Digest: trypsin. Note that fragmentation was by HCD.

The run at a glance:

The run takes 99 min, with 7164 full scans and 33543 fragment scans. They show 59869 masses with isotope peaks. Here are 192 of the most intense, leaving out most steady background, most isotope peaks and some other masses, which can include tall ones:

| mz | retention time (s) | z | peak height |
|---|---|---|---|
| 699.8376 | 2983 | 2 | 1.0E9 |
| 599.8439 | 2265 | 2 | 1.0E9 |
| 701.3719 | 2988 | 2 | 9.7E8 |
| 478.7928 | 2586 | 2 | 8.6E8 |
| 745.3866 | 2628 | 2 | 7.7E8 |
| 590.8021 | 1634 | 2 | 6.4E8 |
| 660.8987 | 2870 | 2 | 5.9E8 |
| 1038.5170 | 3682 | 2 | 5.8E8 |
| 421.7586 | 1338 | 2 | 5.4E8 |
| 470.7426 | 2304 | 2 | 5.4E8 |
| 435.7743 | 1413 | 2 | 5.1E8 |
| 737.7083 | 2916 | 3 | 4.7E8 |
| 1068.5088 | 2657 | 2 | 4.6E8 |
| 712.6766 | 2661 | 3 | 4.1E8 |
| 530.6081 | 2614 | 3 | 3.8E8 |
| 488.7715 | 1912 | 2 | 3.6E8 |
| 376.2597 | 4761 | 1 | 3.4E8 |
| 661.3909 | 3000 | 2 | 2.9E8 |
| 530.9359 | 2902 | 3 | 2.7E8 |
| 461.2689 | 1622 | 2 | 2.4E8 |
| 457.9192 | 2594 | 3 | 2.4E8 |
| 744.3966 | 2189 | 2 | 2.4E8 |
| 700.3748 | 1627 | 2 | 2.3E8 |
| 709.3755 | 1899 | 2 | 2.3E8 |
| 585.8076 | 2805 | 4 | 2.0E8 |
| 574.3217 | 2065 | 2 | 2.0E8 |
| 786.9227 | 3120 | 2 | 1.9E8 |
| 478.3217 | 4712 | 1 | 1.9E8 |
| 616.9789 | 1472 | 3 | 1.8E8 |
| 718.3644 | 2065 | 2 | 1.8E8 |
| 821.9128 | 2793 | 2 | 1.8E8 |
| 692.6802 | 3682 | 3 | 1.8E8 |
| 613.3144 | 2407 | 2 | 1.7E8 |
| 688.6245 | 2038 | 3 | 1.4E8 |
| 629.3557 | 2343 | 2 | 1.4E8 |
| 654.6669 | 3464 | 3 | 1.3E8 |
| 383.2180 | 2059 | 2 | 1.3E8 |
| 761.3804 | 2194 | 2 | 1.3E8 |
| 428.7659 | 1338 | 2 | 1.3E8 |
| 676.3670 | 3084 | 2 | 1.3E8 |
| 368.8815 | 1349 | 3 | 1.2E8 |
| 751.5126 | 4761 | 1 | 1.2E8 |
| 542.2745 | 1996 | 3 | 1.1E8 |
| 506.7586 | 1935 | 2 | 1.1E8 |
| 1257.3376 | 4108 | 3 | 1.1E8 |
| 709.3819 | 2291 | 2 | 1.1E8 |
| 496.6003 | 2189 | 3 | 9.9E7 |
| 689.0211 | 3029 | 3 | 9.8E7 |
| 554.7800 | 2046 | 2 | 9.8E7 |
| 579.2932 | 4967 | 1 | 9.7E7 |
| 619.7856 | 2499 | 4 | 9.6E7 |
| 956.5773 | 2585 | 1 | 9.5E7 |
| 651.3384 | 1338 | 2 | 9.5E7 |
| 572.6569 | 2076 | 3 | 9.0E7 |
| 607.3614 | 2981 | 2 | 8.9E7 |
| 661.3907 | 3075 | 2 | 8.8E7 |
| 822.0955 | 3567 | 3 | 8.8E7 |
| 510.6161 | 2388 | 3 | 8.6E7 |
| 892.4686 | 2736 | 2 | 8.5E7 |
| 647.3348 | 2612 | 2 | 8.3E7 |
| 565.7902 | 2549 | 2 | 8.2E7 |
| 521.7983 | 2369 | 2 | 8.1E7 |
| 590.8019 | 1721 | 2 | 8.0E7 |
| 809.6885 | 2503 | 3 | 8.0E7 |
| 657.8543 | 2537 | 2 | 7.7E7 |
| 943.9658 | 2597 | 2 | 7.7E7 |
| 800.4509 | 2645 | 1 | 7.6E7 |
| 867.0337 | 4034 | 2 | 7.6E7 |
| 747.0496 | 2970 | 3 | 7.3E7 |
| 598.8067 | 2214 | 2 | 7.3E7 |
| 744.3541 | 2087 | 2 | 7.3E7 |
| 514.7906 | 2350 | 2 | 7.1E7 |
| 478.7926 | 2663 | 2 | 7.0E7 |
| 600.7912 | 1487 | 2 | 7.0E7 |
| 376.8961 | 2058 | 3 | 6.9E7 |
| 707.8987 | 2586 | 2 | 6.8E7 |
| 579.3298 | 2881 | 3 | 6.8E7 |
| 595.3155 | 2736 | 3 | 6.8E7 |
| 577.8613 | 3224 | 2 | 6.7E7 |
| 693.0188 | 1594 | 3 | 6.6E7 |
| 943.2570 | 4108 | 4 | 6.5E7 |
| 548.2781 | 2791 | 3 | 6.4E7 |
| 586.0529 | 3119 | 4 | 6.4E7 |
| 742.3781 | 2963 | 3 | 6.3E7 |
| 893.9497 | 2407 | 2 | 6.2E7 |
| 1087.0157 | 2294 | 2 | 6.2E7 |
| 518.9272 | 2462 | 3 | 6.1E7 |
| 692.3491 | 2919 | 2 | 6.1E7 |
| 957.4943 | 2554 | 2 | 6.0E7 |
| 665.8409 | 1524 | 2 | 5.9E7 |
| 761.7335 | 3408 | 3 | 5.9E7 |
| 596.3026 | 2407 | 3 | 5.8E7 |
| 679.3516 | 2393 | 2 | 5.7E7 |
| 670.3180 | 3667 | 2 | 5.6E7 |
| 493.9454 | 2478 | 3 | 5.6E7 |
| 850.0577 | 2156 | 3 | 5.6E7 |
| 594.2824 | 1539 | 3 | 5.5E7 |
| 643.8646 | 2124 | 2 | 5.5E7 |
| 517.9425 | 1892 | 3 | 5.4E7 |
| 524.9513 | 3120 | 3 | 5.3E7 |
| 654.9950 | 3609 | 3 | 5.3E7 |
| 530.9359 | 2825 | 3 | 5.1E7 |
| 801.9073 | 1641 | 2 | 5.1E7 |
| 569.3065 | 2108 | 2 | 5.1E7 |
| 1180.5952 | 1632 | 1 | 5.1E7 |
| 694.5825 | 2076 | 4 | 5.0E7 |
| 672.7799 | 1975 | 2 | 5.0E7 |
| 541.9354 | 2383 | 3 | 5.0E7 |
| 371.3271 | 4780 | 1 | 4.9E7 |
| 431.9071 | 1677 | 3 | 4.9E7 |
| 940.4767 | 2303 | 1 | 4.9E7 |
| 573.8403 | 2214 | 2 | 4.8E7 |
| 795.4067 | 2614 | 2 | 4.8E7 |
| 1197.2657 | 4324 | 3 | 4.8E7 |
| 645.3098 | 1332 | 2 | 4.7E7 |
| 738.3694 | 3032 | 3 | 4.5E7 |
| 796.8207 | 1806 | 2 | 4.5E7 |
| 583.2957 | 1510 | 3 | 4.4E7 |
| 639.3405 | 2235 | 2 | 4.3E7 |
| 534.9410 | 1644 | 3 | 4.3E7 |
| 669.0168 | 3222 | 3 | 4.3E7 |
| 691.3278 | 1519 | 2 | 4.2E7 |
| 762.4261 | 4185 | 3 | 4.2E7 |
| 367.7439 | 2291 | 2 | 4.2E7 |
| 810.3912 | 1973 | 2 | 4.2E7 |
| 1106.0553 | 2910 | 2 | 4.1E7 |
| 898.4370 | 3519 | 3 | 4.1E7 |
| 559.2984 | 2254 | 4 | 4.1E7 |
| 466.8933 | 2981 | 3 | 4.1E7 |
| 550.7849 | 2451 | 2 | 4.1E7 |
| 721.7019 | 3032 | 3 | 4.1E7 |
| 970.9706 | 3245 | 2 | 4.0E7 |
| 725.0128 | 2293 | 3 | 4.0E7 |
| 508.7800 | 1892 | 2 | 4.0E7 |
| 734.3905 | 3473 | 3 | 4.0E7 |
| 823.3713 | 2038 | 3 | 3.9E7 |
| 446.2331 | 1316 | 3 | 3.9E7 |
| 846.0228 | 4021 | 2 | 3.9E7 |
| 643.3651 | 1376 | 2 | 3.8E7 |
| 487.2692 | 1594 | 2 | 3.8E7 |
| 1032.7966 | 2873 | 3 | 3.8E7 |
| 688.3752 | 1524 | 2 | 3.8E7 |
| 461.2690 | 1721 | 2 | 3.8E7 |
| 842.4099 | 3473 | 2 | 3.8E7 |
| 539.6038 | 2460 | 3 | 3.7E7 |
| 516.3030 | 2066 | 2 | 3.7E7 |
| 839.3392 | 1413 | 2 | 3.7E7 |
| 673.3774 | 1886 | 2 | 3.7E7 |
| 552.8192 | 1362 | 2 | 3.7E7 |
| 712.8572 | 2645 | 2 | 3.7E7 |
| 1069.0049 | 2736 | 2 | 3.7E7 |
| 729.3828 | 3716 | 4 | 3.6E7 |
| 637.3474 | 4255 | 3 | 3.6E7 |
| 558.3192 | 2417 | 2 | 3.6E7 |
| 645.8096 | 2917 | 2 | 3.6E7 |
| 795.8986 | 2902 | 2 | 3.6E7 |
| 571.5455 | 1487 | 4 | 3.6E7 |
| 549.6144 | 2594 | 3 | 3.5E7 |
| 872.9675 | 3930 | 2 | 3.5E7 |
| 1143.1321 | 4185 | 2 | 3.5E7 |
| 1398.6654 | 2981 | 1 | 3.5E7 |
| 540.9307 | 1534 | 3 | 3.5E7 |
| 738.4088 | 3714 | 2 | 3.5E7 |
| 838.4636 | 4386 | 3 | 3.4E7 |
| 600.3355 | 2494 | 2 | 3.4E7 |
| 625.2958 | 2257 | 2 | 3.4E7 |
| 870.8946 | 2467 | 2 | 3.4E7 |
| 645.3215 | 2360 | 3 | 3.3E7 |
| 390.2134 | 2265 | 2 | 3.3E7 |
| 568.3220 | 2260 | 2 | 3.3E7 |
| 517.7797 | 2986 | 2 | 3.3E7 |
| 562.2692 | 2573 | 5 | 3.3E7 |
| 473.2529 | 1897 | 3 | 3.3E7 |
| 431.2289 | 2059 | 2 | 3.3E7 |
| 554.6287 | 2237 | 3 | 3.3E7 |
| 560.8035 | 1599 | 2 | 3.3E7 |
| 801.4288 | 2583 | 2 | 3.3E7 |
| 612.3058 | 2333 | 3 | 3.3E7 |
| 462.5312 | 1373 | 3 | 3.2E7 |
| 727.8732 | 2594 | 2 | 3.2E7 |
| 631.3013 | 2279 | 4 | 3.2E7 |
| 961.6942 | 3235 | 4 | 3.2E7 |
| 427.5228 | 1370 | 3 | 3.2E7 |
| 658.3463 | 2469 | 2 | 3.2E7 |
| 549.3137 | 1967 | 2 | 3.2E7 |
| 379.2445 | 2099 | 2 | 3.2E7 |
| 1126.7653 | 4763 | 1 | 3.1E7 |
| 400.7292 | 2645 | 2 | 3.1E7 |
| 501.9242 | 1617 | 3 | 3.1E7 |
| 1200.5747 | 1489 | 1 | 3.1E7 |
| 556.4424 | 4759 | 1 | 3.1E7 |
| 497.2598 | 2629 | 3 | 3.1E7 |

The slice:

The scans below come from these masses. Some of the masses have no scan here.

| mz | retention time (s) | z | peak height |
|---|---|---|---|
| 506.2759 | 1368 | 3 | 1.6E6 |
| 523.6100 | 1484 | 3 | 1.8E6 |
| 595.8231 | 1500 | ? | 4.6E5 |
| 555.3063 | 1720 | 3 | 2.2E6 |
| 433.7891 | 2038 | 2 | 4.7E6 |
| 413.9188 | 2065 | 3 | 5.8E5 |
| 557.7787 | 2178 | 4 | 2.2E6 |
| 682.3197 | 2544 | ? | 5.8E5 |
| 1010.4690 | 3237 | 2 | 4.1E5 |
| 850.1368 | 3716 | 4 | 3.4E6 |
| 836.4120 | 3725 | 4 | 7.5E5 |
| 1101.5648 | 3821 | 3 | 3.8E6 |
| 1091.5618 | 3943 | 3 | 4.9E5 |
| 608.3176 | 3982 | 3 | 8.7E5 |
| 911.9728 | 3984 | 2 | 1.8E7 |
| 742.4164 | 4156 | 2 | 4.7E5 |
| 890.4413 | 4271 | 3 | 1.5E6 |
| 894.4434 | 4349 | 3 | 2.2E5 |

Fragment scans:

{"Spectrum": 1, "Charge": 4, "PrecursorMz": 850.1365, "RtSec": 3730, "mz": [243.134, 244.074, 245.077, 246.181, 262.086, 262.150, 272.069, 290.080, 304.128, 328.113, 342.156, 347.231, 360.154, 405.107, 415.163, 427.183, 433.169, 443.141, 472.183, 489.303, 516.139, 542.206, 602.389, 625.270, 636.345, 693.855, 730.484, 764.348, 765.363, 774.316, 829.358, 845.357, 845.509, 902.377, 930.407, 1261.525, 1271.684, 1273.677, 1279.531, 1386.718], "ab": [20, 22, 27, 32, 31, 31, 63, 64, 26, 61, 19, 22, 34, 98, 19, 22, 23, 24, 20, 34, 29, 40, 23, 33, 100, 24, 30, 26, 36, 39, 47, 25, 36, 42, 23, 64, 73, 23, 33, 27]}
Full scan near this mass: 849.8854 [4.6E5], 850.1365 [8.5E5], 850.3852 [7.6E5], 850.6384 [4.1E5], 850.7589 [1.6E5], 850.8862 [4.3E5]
Annotated peaks:
* 636.35 = y12++
* 405.11 = internal C[Carbamidomethyl]ED
* 1271.68 = y12
* 290.08 = internal EC[Carbamidomethyl]
* 1261.53 = b12-H2O
* 272.07 = internal EC[Carbamidomethyl]-H2O
* 328.11 = internal DPD
* 902.38 = b9-H2O
* 542.21 = internal PDDVD
* 774.32 = b7-H2O
* 845.51 = y8
* 360.15 = internal PFD
* 489.30 = y5
* 1279.53 = b12
* 246.18 = y2
* 262.09 = internal EC[Carbamidomethyl]-CO
* 730.48 = y7
* 245.08 = internal ED
* 1386.72 = y13
* 845.36 = b8-H2O
* 693.86 = y13++
* 443.14 = internal DPDD
* 433.17 = b4-H2O
* 602.39 = y6
* 347.23 = y3
* 427.18 = internal DVDP
* 342.16 = internal GFH
Possible sequences:
  EGYTGFHAGPFDVEC[Carbamidomethyl]EDVDPDDVDKLAATVK with an M+1 precursor - 80%
  EGYTGFHAGPFNVMC[Carbamidomethyl]EDVDPDDVDKLAATVK - 10%
The evidence is split between these peptides.

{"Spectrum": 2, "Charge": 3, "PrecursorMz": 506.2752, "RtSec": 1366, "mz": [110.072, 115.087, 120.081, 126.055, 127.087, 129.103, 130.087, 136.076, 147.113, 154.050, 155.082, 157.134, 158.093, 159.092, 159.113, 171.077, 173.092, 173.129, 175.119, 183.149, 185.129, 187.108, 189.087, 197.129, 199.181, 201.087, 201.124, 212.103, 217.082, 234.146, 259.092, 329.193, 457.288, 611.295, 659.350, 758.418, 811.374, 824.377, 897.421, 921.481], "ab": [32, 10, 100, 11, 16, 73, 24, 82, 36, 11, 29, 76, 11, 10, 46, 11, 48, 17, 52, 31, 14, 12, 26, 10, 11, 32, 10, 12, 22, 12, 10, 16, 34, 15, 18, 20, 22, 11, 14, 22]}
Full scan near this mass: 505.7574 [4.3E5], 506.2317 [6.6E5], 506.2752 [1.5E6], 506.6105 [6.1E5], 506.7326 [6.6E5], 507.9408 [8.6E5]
Annotated peaks:
* 136.08 = Y immonium
* 157.13 = a2
* 175.12 = y1
* 457.29 = y4
* 921.48 = y8
* 758.42 = y7
* 659.35 = y6
* 329.19 = y3
* 185.13 = b2
* 212.10 = internal GGP
* 158.09 = y1-NH3
Possible sequences:
  AISGGPIYVSDKPGR - 99%

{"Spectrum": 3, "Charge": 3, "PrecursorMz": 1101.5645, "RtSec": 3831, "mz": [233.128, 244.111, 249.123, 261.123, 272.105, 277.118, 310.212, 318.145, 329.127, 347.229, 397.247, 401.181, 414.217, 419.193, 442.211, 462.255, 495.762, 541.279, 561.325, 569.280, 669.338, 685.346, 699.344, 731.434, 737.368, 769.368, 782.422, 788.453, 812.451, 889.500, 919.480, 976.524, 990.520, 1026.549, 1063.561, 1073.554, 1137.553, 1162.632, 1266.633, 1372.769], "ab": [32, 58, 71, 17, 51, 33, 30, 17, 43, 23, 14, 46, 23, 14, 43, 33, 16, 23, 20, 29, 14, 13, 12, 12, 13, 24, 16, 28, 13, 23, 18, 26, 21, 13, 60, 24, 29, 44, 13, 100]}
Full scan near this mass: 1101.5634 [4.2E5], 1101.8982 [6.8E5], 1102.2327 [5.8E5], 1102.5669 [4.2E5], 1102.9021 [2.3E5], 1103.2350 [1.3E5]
Annotated peaks:
* 1372.77 = y14
* 249.12 = a2
* 1063.56 = y11
* 244.11 = internal PC[Propionamide]-CO
* 272.11 = internal PC[Propionamide]
* 1162.63 = y12
* 442.21 = internal PC[Propionamide]GL
* 329.13 = internal PC[Propionamide]G
* 462.26 = y4
* 277.12 = b2
* 233.13 = internal PY-CO
* 310.21 = internal VPI
* 788.45 = y8
* 976.52 = y10
* 347.23 = y3
* 541.28 = internal PC[Propionamide]GLV
* 889.50 = y9
* 561.33 = y5
* 261.12 = internal PY
* 318.15 = internal PYG
* 669.34 = internal PC[Propionamide]GLVQ
* 397.25 = internal PIVS
* 419.19 = internal PYGT
* 1266.63 = b11
* 731.43 = y7
Possible sequences:
  FEPC[Propionamide]GLVQLHAM[Oxidation]PYGTVPIVSSTGGLVDTVK - 25%
  FEPC[Propionamide]GLVQLHAMP[Oxidation]YGTVPIVSSTGGLVDTVK - 10%
  something else - 65%
The fragments leave the site open.

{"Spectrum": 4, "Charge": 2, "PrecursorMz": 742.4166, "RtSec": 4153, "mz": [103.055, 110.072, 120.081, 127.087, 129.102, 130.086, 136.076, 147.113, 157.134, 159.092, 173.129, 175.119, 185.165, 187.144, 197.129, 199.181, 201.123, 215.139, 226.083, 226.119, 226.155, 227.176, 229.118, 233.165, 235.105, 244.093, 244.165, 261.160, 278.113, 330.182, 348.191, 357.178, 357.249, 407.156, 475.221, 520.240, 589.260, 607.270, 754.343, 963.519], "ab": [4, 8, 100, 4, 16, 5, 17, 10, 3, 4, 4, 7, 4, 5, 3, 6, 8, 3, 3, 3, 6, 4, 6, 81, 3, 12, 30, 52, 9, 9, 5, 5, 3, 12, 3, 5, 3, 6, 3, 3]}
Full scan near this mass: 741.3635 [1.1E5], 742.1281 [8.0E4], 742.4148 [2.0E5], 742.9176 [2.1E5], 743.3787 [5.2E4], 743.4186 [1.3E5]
Annotated peaks:
* 120.08 = F immonium
* 233.17 = a2
* 261.16 = b2
* 244.17 = y2
* 136.08 = Y immonium
* 129.10 = y1-H2O
* 407.16 = internal YNE
* 244.09 = internal NE
* 147.11 = y1
* 330.18 = internal IFS-H2O
* 278.11 = internal YN
* 201.12 = internal SL
* 226.16 = y2-H2O
* 199.18 = internal LI-CO
* 357.18 = internal NEI
* 130.09 = y1-NH3
* 348.19 = internal IFS
* 520.24 = internal LYNE
* 227.18 = internal LI
* 173.13 = internal SL-CO
* 357.25 = y3
* 963.52 = y8
* 226.08 = internal NE-H2O
Possible sequences:
  FLIFSLYNEIPK - 90%

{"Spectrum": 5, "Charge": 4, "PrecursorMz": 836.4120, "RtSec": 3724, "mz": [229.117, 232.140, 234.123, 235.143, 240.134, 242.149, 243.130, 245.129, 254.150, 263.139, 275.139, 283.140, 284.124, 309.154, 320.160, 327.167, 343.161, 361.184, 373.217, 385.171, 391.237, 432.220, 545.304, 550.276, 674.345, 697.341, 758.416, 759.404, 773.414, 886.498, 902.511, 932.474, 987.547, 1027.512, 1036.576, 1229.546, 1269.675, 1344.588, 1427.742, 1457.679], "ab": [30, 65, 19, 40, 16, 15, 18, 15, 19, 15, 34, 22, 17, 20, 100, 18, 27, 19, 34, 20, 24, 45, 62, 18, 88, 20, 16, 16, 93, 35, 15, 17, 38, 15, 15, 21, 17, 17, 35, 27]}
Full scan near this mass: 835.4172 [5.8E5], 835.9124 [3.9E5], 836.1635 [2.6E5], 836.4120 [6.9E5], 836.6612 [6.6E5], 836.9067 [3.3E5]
Annotated peaks:
* 320.16 = b3
* 773.41 = y7
* 674.35 = y6
* 232.14 = y2
* 545.30 = y5
* 432.22 = y4
* 235.14 = internal YV-CO
* 987.55 = y9
* 1427.74 = y14
* 886.50 = y8
* 229.12 = internal VE
* 283.14 = internal GPQ
* 309.15 = internal PQT-H2O
* 385.17 = internal PATD
* 254.15 = internal VGP
* 361.18 = y3
* 327.17 = internal PQT
* 1269.68 = y12
* 263.14 = internal YV
Possible sequences:
  VGYVGPATDFNYDHQHLGTGPQTLVEIAEGR with an M+1 precursor - 90%

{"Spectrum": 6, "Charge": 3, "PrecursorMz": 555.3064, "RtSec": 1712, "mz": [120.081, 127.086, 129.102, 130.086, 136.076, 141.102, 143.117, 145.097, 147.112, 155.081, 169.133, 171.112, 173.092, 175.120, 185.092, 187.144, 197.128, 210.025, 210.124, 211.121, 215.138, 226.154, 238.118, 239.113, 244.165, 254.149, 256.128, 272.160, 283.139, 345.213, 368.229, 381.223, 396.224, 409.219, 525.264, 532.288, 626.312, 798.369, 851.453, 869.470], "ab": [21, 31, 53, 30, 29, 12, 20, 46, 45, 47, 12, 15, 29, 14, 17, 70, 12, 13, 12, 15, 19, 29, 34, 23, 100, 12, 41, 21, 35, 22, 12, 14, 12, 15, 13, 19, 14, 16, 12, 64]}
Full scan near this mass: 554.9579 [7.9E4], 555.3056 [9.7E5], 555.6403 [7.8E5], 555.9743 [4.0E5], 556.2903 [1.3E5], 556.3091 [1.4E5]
Annotated peaks:
* 244.17 = y2
* 187.14 = internal TL-CO
* 869.47 = y8
* 129.10 = y1-H2O
* 155.08 = b2-H2O
* 145.10 = a2
* 147.11 = y1
* 256.13 = b3-H2O
* 283.14 = internal PAN
* 130.09 = y1-NH3
* 226.15 = y2-H2O
* 173.09 = b2
* 239.11 = internal TH
* 345.21 = y3
* 272.16 = internal TLG
* 143.12 = internal LG-CO
* 215.14 = internal TL
* 171.11 = internal LG
* 409.22 = internal GLTH
* 211.12 = internal TH-CO
* 626.31 = internal PANIET
* 525.26 = internal PANIE
* 197.13 = internal TL-H2O
* 254.15 = internal TLG-H2O
* 396.22 = internal PANI
* 851.45 = y8-H2O
Possible sequences:
  ATTLGLTHPANIETPK - 90%

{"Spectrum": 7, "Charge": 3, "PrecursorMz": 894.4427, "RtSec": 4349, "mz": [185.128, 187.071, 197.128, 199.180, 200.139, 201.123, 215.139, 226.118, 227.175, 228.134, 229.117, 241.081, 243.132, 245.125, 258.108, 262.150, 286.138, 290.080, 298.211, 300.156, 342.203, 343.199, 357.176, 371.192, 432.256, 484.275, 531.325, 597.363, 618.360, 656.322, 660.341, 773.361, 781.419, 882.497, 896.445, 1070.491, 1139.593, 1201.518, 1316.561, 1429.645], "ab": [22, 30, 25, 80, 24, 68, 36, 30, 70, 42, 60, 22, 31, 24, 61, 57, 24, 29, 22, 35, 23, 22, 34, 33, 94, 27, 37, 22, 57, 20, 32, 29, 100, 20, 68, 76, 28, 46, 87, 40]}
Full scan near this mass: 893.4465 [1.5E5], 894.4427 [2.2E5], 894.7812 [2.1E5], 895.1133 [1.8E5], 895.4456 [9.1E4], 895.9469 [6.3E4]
Annotated peaks:
* 781.42 = y7
* 432.26 = y4
* 1316.56 = y11
* 199.18 = a2
* 1070.49 = y9
* 227.18 = b2
* 201.12 = internal LS
* 896.45 = y8
* 258.11 = internal QE
* 229.12 = internal EV
* 618.36 = y6
* 262.15 = y2
* 1201.52 = y10
* 228.13 = internal VQ
* 1429.65 = y12
* 531.33 = y5
* 215.14 = internal EI-CO
* 300.16 = internal EGI
* 357.18 = internal EVQ
* 371.19 = internal QEI
* 243.13 = internal EI
* 187.07 = internal EG
* 290.08 = internal C[Propionamide]D
* 1139.59 = b11
* 484.28 = b5
* 286.14 = internal GEV
* 245.13 = y2-NH3
* 200.14 = internal VQ-CO
* 342.20 = internal IID
* 185.13 = internal LA
* 597.36 = b6
* 298.21 = b3
* 882.50 = b9
Possible sequences:
  ILAEGIGEVQEIIDMC[Propionamide]DYSVGLSR - 90%

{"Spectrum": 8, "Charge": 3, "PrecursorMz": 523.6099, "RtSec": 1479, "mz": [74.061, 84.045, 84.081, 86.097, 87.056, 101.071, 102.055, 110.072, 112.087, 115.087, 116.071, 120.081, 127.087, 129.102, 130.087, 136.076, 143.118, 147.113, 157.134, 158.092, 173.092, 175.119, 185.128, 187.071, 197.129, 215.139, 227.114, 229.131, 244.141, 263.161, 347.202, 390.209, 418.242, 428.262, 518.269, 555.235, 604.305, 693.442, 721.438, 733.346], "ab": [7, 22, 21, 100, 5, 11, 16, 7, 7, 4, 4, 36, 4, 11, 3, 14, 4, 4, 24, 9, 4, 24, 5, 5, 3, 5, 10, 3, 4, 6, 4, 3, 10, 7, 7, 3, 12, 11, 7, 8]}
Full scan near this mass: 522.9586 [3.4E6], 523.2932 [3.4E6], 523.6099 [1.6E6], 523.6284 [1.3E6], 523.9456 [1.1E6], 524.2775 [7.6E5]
Annotated peaks: no ion series assigned
Possible sequences: no peptide assigned

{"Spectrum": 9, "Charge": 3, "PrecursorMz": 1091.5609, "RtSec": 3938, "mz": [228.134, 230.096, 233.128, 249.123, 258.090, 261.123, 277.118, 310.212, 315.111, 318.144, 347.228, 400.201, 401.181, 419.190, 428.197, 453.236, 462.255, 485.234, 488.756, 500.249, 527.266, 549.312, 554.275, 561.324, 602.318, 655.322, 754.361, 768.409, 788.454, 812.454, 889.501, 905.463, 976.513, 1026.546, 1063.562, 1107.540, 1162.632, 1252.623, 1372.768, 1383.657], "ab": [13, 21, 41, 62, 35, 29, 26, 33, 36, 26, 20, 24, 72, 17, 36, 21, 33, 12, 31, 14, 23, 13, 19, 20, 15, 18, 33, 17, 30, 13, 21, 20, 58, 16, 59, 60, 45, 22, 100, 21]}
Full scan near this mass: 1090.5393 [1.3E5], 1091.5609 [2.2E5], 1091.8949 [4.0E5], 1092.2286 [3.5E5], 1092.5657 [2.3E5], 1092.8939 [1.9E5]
Annotated peaks:
* 1372.77 = y14
* 249.12 = a2
* 1063.56 = y11
* 1162.63 = y12
* 233.13 = internal PY-CO
* 315.11 = internal PC[Carbamidomethyl]G
* 428.20 = internal PC[Carbamidomethyl]GL
* 258.09 = internal PC[Carbamidomethyl]
* 462.26 = y4
* 310.21 = internal VPI
* 788.45 = y8
* 261.12 = internal PY
* 318.14 = internal PYG
* 277.12 = b2
* 527.27 = internal PC[Carbamidomethyl]GLV
* 1252.62 = b11
* 889.50 = y9
* 230.10 = internal PC[Carbamidomethyl]-CO
* 1383.66 = b12
* 347.23 = y3
* 561.32 = y5
* 655.32 = internal PC[Carbamidomethyl]GLVQ
* 419.19 = internal PYGT
* 228.13 = internal VQ
Possible sequences:
  FEPC[Carbamidomethyl]GLVQLHAMPYGTVPIVSSTGGLVDTVK - 90%

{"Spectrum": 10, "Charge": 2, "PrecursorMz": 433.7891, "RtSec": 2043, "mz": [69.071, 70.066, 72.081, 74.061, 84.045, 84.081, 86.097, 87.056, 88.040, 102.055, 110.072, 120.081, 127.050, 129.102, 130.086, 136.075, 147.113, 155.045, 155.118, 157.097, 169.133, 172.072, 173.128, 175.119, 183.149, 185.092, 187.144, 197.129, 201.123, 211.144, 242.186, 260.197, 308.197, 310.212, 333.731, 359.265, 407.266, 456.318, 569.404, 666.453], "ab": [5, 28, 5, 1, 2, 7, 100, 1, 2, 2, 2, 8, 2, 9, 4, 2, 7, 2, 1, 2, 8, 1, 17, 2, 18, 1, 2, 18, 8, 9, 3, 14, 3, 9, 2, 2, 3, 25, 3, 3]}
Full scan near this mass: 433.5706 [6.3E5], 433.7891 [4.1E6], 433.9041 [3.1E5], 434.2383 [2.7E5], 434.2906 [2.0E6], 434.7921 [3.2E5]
Annotated peaks:
* 86.10 = L/I immonium
* 70.07 = P immonium
* 456.32 = y4
* 183.15 = internal PL-CO
* 197.13 = internal PV
* 173.13 = a2
* 260.20 = y2
* 129.10 = y1-H2O
* 211.14 = internal PL
* 310.21 = internal LPV
* 201.12 = b2
* 169.13 = internal PV-CO
* 147.11 = y1
* 84.08 = K-NH3 immonium
* 72.08 = V immonium
* 130.09 = y1-NH3
* 407.27 = internal PLPV
* 569.40 = y5
* 242.19 = y2-H2O
* 666.45 = y6
* 308.20 = internal PLP
* 333.73 = y6++
* 157.10 = internal SP-CO
* 359.27 = y3
* 185.09 = internal SP
Possible sequences:
  ISPLPVIK - 50%
  ISPLPVLK - 50%
The I/L forms fit the peaks equally well.

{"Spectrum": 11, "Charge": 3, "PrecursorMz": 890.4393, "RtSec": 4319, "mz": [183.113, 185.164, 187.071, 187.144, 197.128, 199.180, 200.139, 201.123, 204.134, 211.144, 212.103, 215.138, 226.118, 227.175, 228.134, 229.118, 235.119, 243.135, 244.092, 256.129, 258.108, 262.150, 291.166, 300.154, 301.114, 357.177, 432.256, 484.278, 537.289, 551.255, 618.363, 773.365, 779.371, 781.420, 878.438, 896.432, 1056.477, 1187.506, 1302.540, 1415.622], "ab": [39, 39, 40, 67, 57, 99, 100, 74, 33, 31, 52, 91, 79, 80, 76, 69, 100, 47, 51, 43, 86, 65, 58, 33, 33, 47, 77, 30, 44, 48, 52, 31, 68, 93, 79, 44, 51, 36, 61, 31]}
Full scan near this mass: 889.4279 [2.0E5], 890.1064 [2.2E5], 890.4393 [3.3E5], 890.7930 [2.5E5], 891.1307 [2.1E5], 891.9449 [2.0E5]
Annotated peaks:
* 199.18 = a2
* 781.42 = y7
* 258.11 = internal AEG
* 227.18 = b2
* 878.44 = y8-H2O
* 432.26 = y4
* 228.13 = internal GIG
* 262.15 = y2
* 1302.54 = y11
* 618.36 = y6
* 1056.48 = y9
* 357.18 = internal EVQ
* 1187.51 = y10
* 300.15 = internal EGI
* 1415.62 = y12
* 484.28 = b5
Possible sequences:
  ILAEGIGEVQEIIDMC[Carbamidomethyl]DYSVGLSR with an M+2 precursor - 90%

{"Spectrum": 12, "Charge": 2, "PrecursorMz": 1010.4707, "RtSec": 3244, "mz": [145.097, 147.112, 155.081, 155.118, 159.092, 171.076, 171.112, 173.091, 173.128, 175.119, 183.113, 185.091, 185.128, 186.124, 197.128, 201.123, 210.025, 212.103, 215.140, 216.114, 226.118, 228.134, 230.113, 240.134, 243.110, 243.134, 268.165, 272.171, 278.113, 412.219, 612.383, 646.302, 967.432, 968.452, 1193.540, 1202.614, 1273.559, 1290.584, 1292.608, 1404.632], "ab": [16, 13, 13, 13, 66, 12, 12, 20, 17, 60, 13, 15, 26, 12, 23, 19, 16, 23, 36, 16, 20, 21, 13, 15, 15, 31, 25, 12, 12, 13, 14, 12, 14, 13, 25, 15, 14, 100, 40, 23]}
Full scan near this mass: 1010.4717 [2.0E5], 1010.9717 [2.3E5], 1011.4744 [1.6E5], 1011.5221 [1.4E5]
Annotated peaks:
* 1290.58 = y10
* 159.09 = W immonium
* 175.12 = y1
* 1193.54 = y9
* 212.10 = b3-H2O
* 1404.63 = y11
* 228.13 = internal LN
* 173.09 = b2
* 201.12 = internal SL
* 173.13 = internal SL-CO
* 145.10 = a2
* 243.11 = internal NQ
* 967.43 = y7
* 1273.56 = y10-NH3
* 230.11 = b3
* 183.11 = internal SL-H2O
* 412.22 = internal SLNP
* 155.08 = b2-H2O
* 278.11 = internal NY
Possible sequences:
  TAGWSLNPPENYNQWSR - 90%

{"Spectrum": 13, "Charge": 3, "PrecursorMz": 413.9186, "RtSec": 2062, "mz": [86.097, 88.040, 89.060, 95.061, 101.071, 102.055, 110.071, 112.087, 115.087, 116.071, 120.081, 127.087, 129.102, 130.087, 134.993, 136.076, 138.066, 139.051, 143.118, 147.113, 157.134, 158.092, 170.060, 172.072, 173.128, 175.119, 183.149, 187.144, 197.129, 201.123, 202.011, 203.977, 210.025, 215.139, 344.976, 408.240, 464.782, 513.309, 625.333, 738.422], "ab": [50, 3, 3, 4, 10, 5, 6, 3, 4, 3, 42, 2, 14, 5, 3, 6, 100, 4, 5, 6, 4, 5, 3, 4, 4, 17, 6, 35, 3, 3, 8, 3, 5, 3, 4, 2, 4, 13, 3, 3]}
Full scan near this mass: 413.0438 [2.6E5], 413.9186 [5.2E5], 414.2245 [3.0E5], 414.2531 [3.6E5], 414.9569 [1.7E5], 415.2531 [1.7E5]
Annotated peaks:
* 86.10 = L/I immonium
* 187.14 = a2
* 175.12 = y1
* 513.31 = y8++
* 102.06 = E immonium
* 158.09 = y1-NH3
* 464.78 = y7++
* 215.14 = b2
* 197.13 = b2-H2O
* 112.09 = R-NH3 immonium
* 625.33 = internal PIREE
* 408.24 = y6++
Possible sequences:
  TLPIREELLR - 90%

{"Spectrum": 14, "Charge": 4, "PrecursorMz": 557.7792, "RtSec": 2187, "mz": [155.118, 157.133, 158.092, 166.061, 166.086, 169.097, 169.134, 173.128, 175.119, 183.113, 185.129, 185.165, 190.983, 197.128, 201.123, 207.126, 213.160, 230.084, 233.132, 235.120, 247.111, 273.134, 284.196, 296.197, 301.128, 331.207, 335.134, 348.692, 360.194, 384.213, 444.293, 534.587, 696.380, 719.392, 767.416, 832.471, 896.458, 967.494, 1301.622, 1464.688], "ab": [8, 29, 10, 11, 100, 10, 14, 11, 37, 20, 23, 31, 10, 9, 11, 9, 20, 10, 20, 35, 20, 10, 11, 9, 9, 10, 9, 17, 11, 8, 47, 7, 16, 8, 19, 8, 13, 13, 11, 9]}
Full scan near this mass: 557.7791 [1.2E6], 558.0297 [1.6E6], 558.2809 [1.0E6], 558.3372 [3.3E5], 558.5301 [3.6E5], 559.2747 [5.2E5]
Annotated peaks:
* 444.29 = y4
* 175.12 = y1
* 247.11 = b2
* 183.11 = b2-CH4SO
* 767.42 = y7
* 348.69 = y6++
* 696.38 = y6
* 896.46 = y8
* 967.49 = y9
* 360.19 = b3
* 1301.62 = y12
* 284.20 = internal IVA
* 158.09 = y1-NH3
* 331.21 = y3
* 335.13 = internal YGN
* 296.20 = b3-CH4SO
* 1464.69 = y13
* 384.21 = y7++
* 534.59 = y14+++
Possible sequences:
  VM[Oxidation]IVAPHYGNYAEAHDIGVR - 99%

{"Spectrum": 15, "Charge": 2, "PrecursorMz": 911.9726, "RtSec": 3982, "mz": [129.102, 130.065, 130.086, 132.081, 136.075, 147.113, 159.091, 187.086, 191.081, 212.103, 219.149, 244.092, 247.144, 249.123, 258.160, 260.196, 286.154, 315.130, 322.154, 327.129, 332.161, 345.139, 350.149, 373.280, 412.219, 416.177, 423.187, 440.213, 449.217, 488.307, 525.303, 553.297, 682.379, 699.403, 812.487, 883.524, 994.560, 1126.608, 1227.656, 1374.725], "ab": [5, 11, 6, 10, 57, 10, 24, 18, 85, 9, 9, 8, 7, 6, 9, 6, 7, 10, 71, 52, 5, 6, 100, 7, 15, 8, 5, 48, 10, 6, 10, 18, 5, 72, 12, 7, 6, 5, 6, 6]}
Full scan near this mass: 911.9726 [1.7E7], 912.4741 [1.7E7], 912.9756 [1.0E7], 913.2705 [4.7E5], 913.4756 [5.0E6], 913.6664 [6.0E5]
Annotated peaks:
* 350.15 = b2
* 699.40 = y6
* 322.15 = a2
* 136.08 = Y immonium
* 327.13 = internal PND
* 440.21 = internal LPND
* 159.09 = W immonium
* 553.30 = internal PNDLI
* 812.49 = y7
* 449.22 = b3
* 315.13 = internal DQA
* 147.11 = y1
* 212.10 = internal PN
* 258.16 = internal WV-CO
* 219.15 = internal VF-CO
* 416.18 = internal TDQA
* 244.09 = internal DQ
* 883.52 = y8
* 247.14 = internal VF
* 373.28 = y3
* 286.15 = internal WV
* 345.14 = internal TDQ
* 1374.73 = y12
* 1227.66 = y11
* 488.31 = y4
* 260.20 = y2
* 249.12 = internal FT
* 130.09 = y1-NH3
* 994.56 = y9-NH3
* 1126.61 = y10
* 129.10 = y1-H2O
* 682.38 = y6-NH3
Possible sequences:
  YWVFTDQALPNDLIK - 99%

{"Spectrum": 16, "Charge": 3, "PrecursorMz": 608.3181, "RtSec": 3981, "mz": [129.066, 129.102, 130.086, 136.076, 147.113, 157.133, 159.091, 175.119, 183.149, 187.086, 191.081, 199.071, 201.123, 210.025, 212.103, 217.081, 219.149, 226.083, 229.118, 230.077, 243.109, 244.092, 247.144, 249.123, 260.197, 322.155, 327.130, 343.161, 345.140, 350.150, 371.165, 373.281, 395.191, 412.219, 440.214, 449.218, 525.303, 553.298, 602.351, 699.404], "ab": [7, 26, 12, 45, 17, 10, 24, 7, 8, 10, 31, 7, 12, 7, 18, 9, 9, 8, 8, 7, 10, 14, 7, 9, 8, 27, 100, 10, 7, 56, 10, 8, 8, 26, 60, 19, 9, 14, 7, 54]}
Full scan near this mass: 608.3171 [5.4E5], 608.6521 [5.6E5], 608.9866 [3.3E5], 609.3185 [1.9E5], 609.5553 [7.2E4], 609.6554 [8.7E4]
Same neutral mass as scan 15, in a different charge state and at about the same time. The peaks in common include scan 15's b2, b3, y1, y2, y3 and y6.
Annotated peaks:
* 327.13 = internal PND
* 440.21 = internal LPND
* 350.15 = b2
* 699.40 = y6
* 136.08 = Y immonium
* 322.16 = a2
* 129.10 = y1-H2O
* 159.09 = W immonium
* 449.22 = b3
* 147.11 = y1
* 553.30 = internal PNDLI
* 130.09 = y1-NH3
* 343.16 = internal NDL
* 373.28 = y3
* 260.20 = y2
* 602.35 = y5
* 345.14 = internal TDQ
Possible sequences:
  YWVFTDQALPNDLIK - 99%

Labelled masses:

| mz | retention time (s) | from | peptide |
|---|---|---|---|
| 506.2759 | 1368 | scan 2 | AISGGPIYVSDKPGR |
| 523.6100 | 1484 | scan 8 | not assigned |
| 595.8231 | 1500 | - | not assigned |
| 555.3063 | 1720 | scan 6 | ATTLGLTHPANIETPK |
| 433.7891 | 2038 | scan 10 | ISPLPVIK (I or L uncertain) |
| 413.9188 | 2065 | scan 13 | TLPIREELLR |
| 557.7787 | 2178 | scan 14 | VM[Oxidation]IVAPHYGNYAEAHDIGVR |
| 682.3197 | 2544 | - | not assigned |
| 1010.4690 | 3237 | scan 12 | TAGWSLNPPENYNQWSR |
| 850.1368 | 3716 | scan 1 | EGYTGFHAGPFDVEC[Carbamidomethyl]EDVDPDDVDKLAATVK with an M+1 precursor (uncertain) |
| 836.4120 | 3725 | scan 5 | VGYVGPATDFNYDHQHLGTGPQTLVEIAEGR with an M+1 precursor |
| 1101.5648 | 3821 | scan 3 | FEPC[Propionamide]GLVQLHAM[Oxidation]PYGTVPIVSSTGGLVDTVK (only a guess) |
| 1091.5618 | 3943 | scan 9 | FEPC[Carbamidomethyl]GLVQLHAMPYGTVPIVSSTGGLVDTVK |
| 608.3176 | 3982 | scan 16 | YWVFTDQALPNDLIK |
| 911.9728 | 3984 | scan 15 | YWVFTDQALPNDLIK |
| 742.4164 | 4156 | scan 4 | FLIFSLYNEIPK |
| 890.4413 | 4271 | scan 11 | ILAEGIGEVQEIIDMC[Carbamidomethyl]DYSVGLSR with an M+2 precursor |
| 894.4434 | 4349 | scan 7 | ILAEGIGEVQEIIDMC[Propionamide]DYSVGLSR |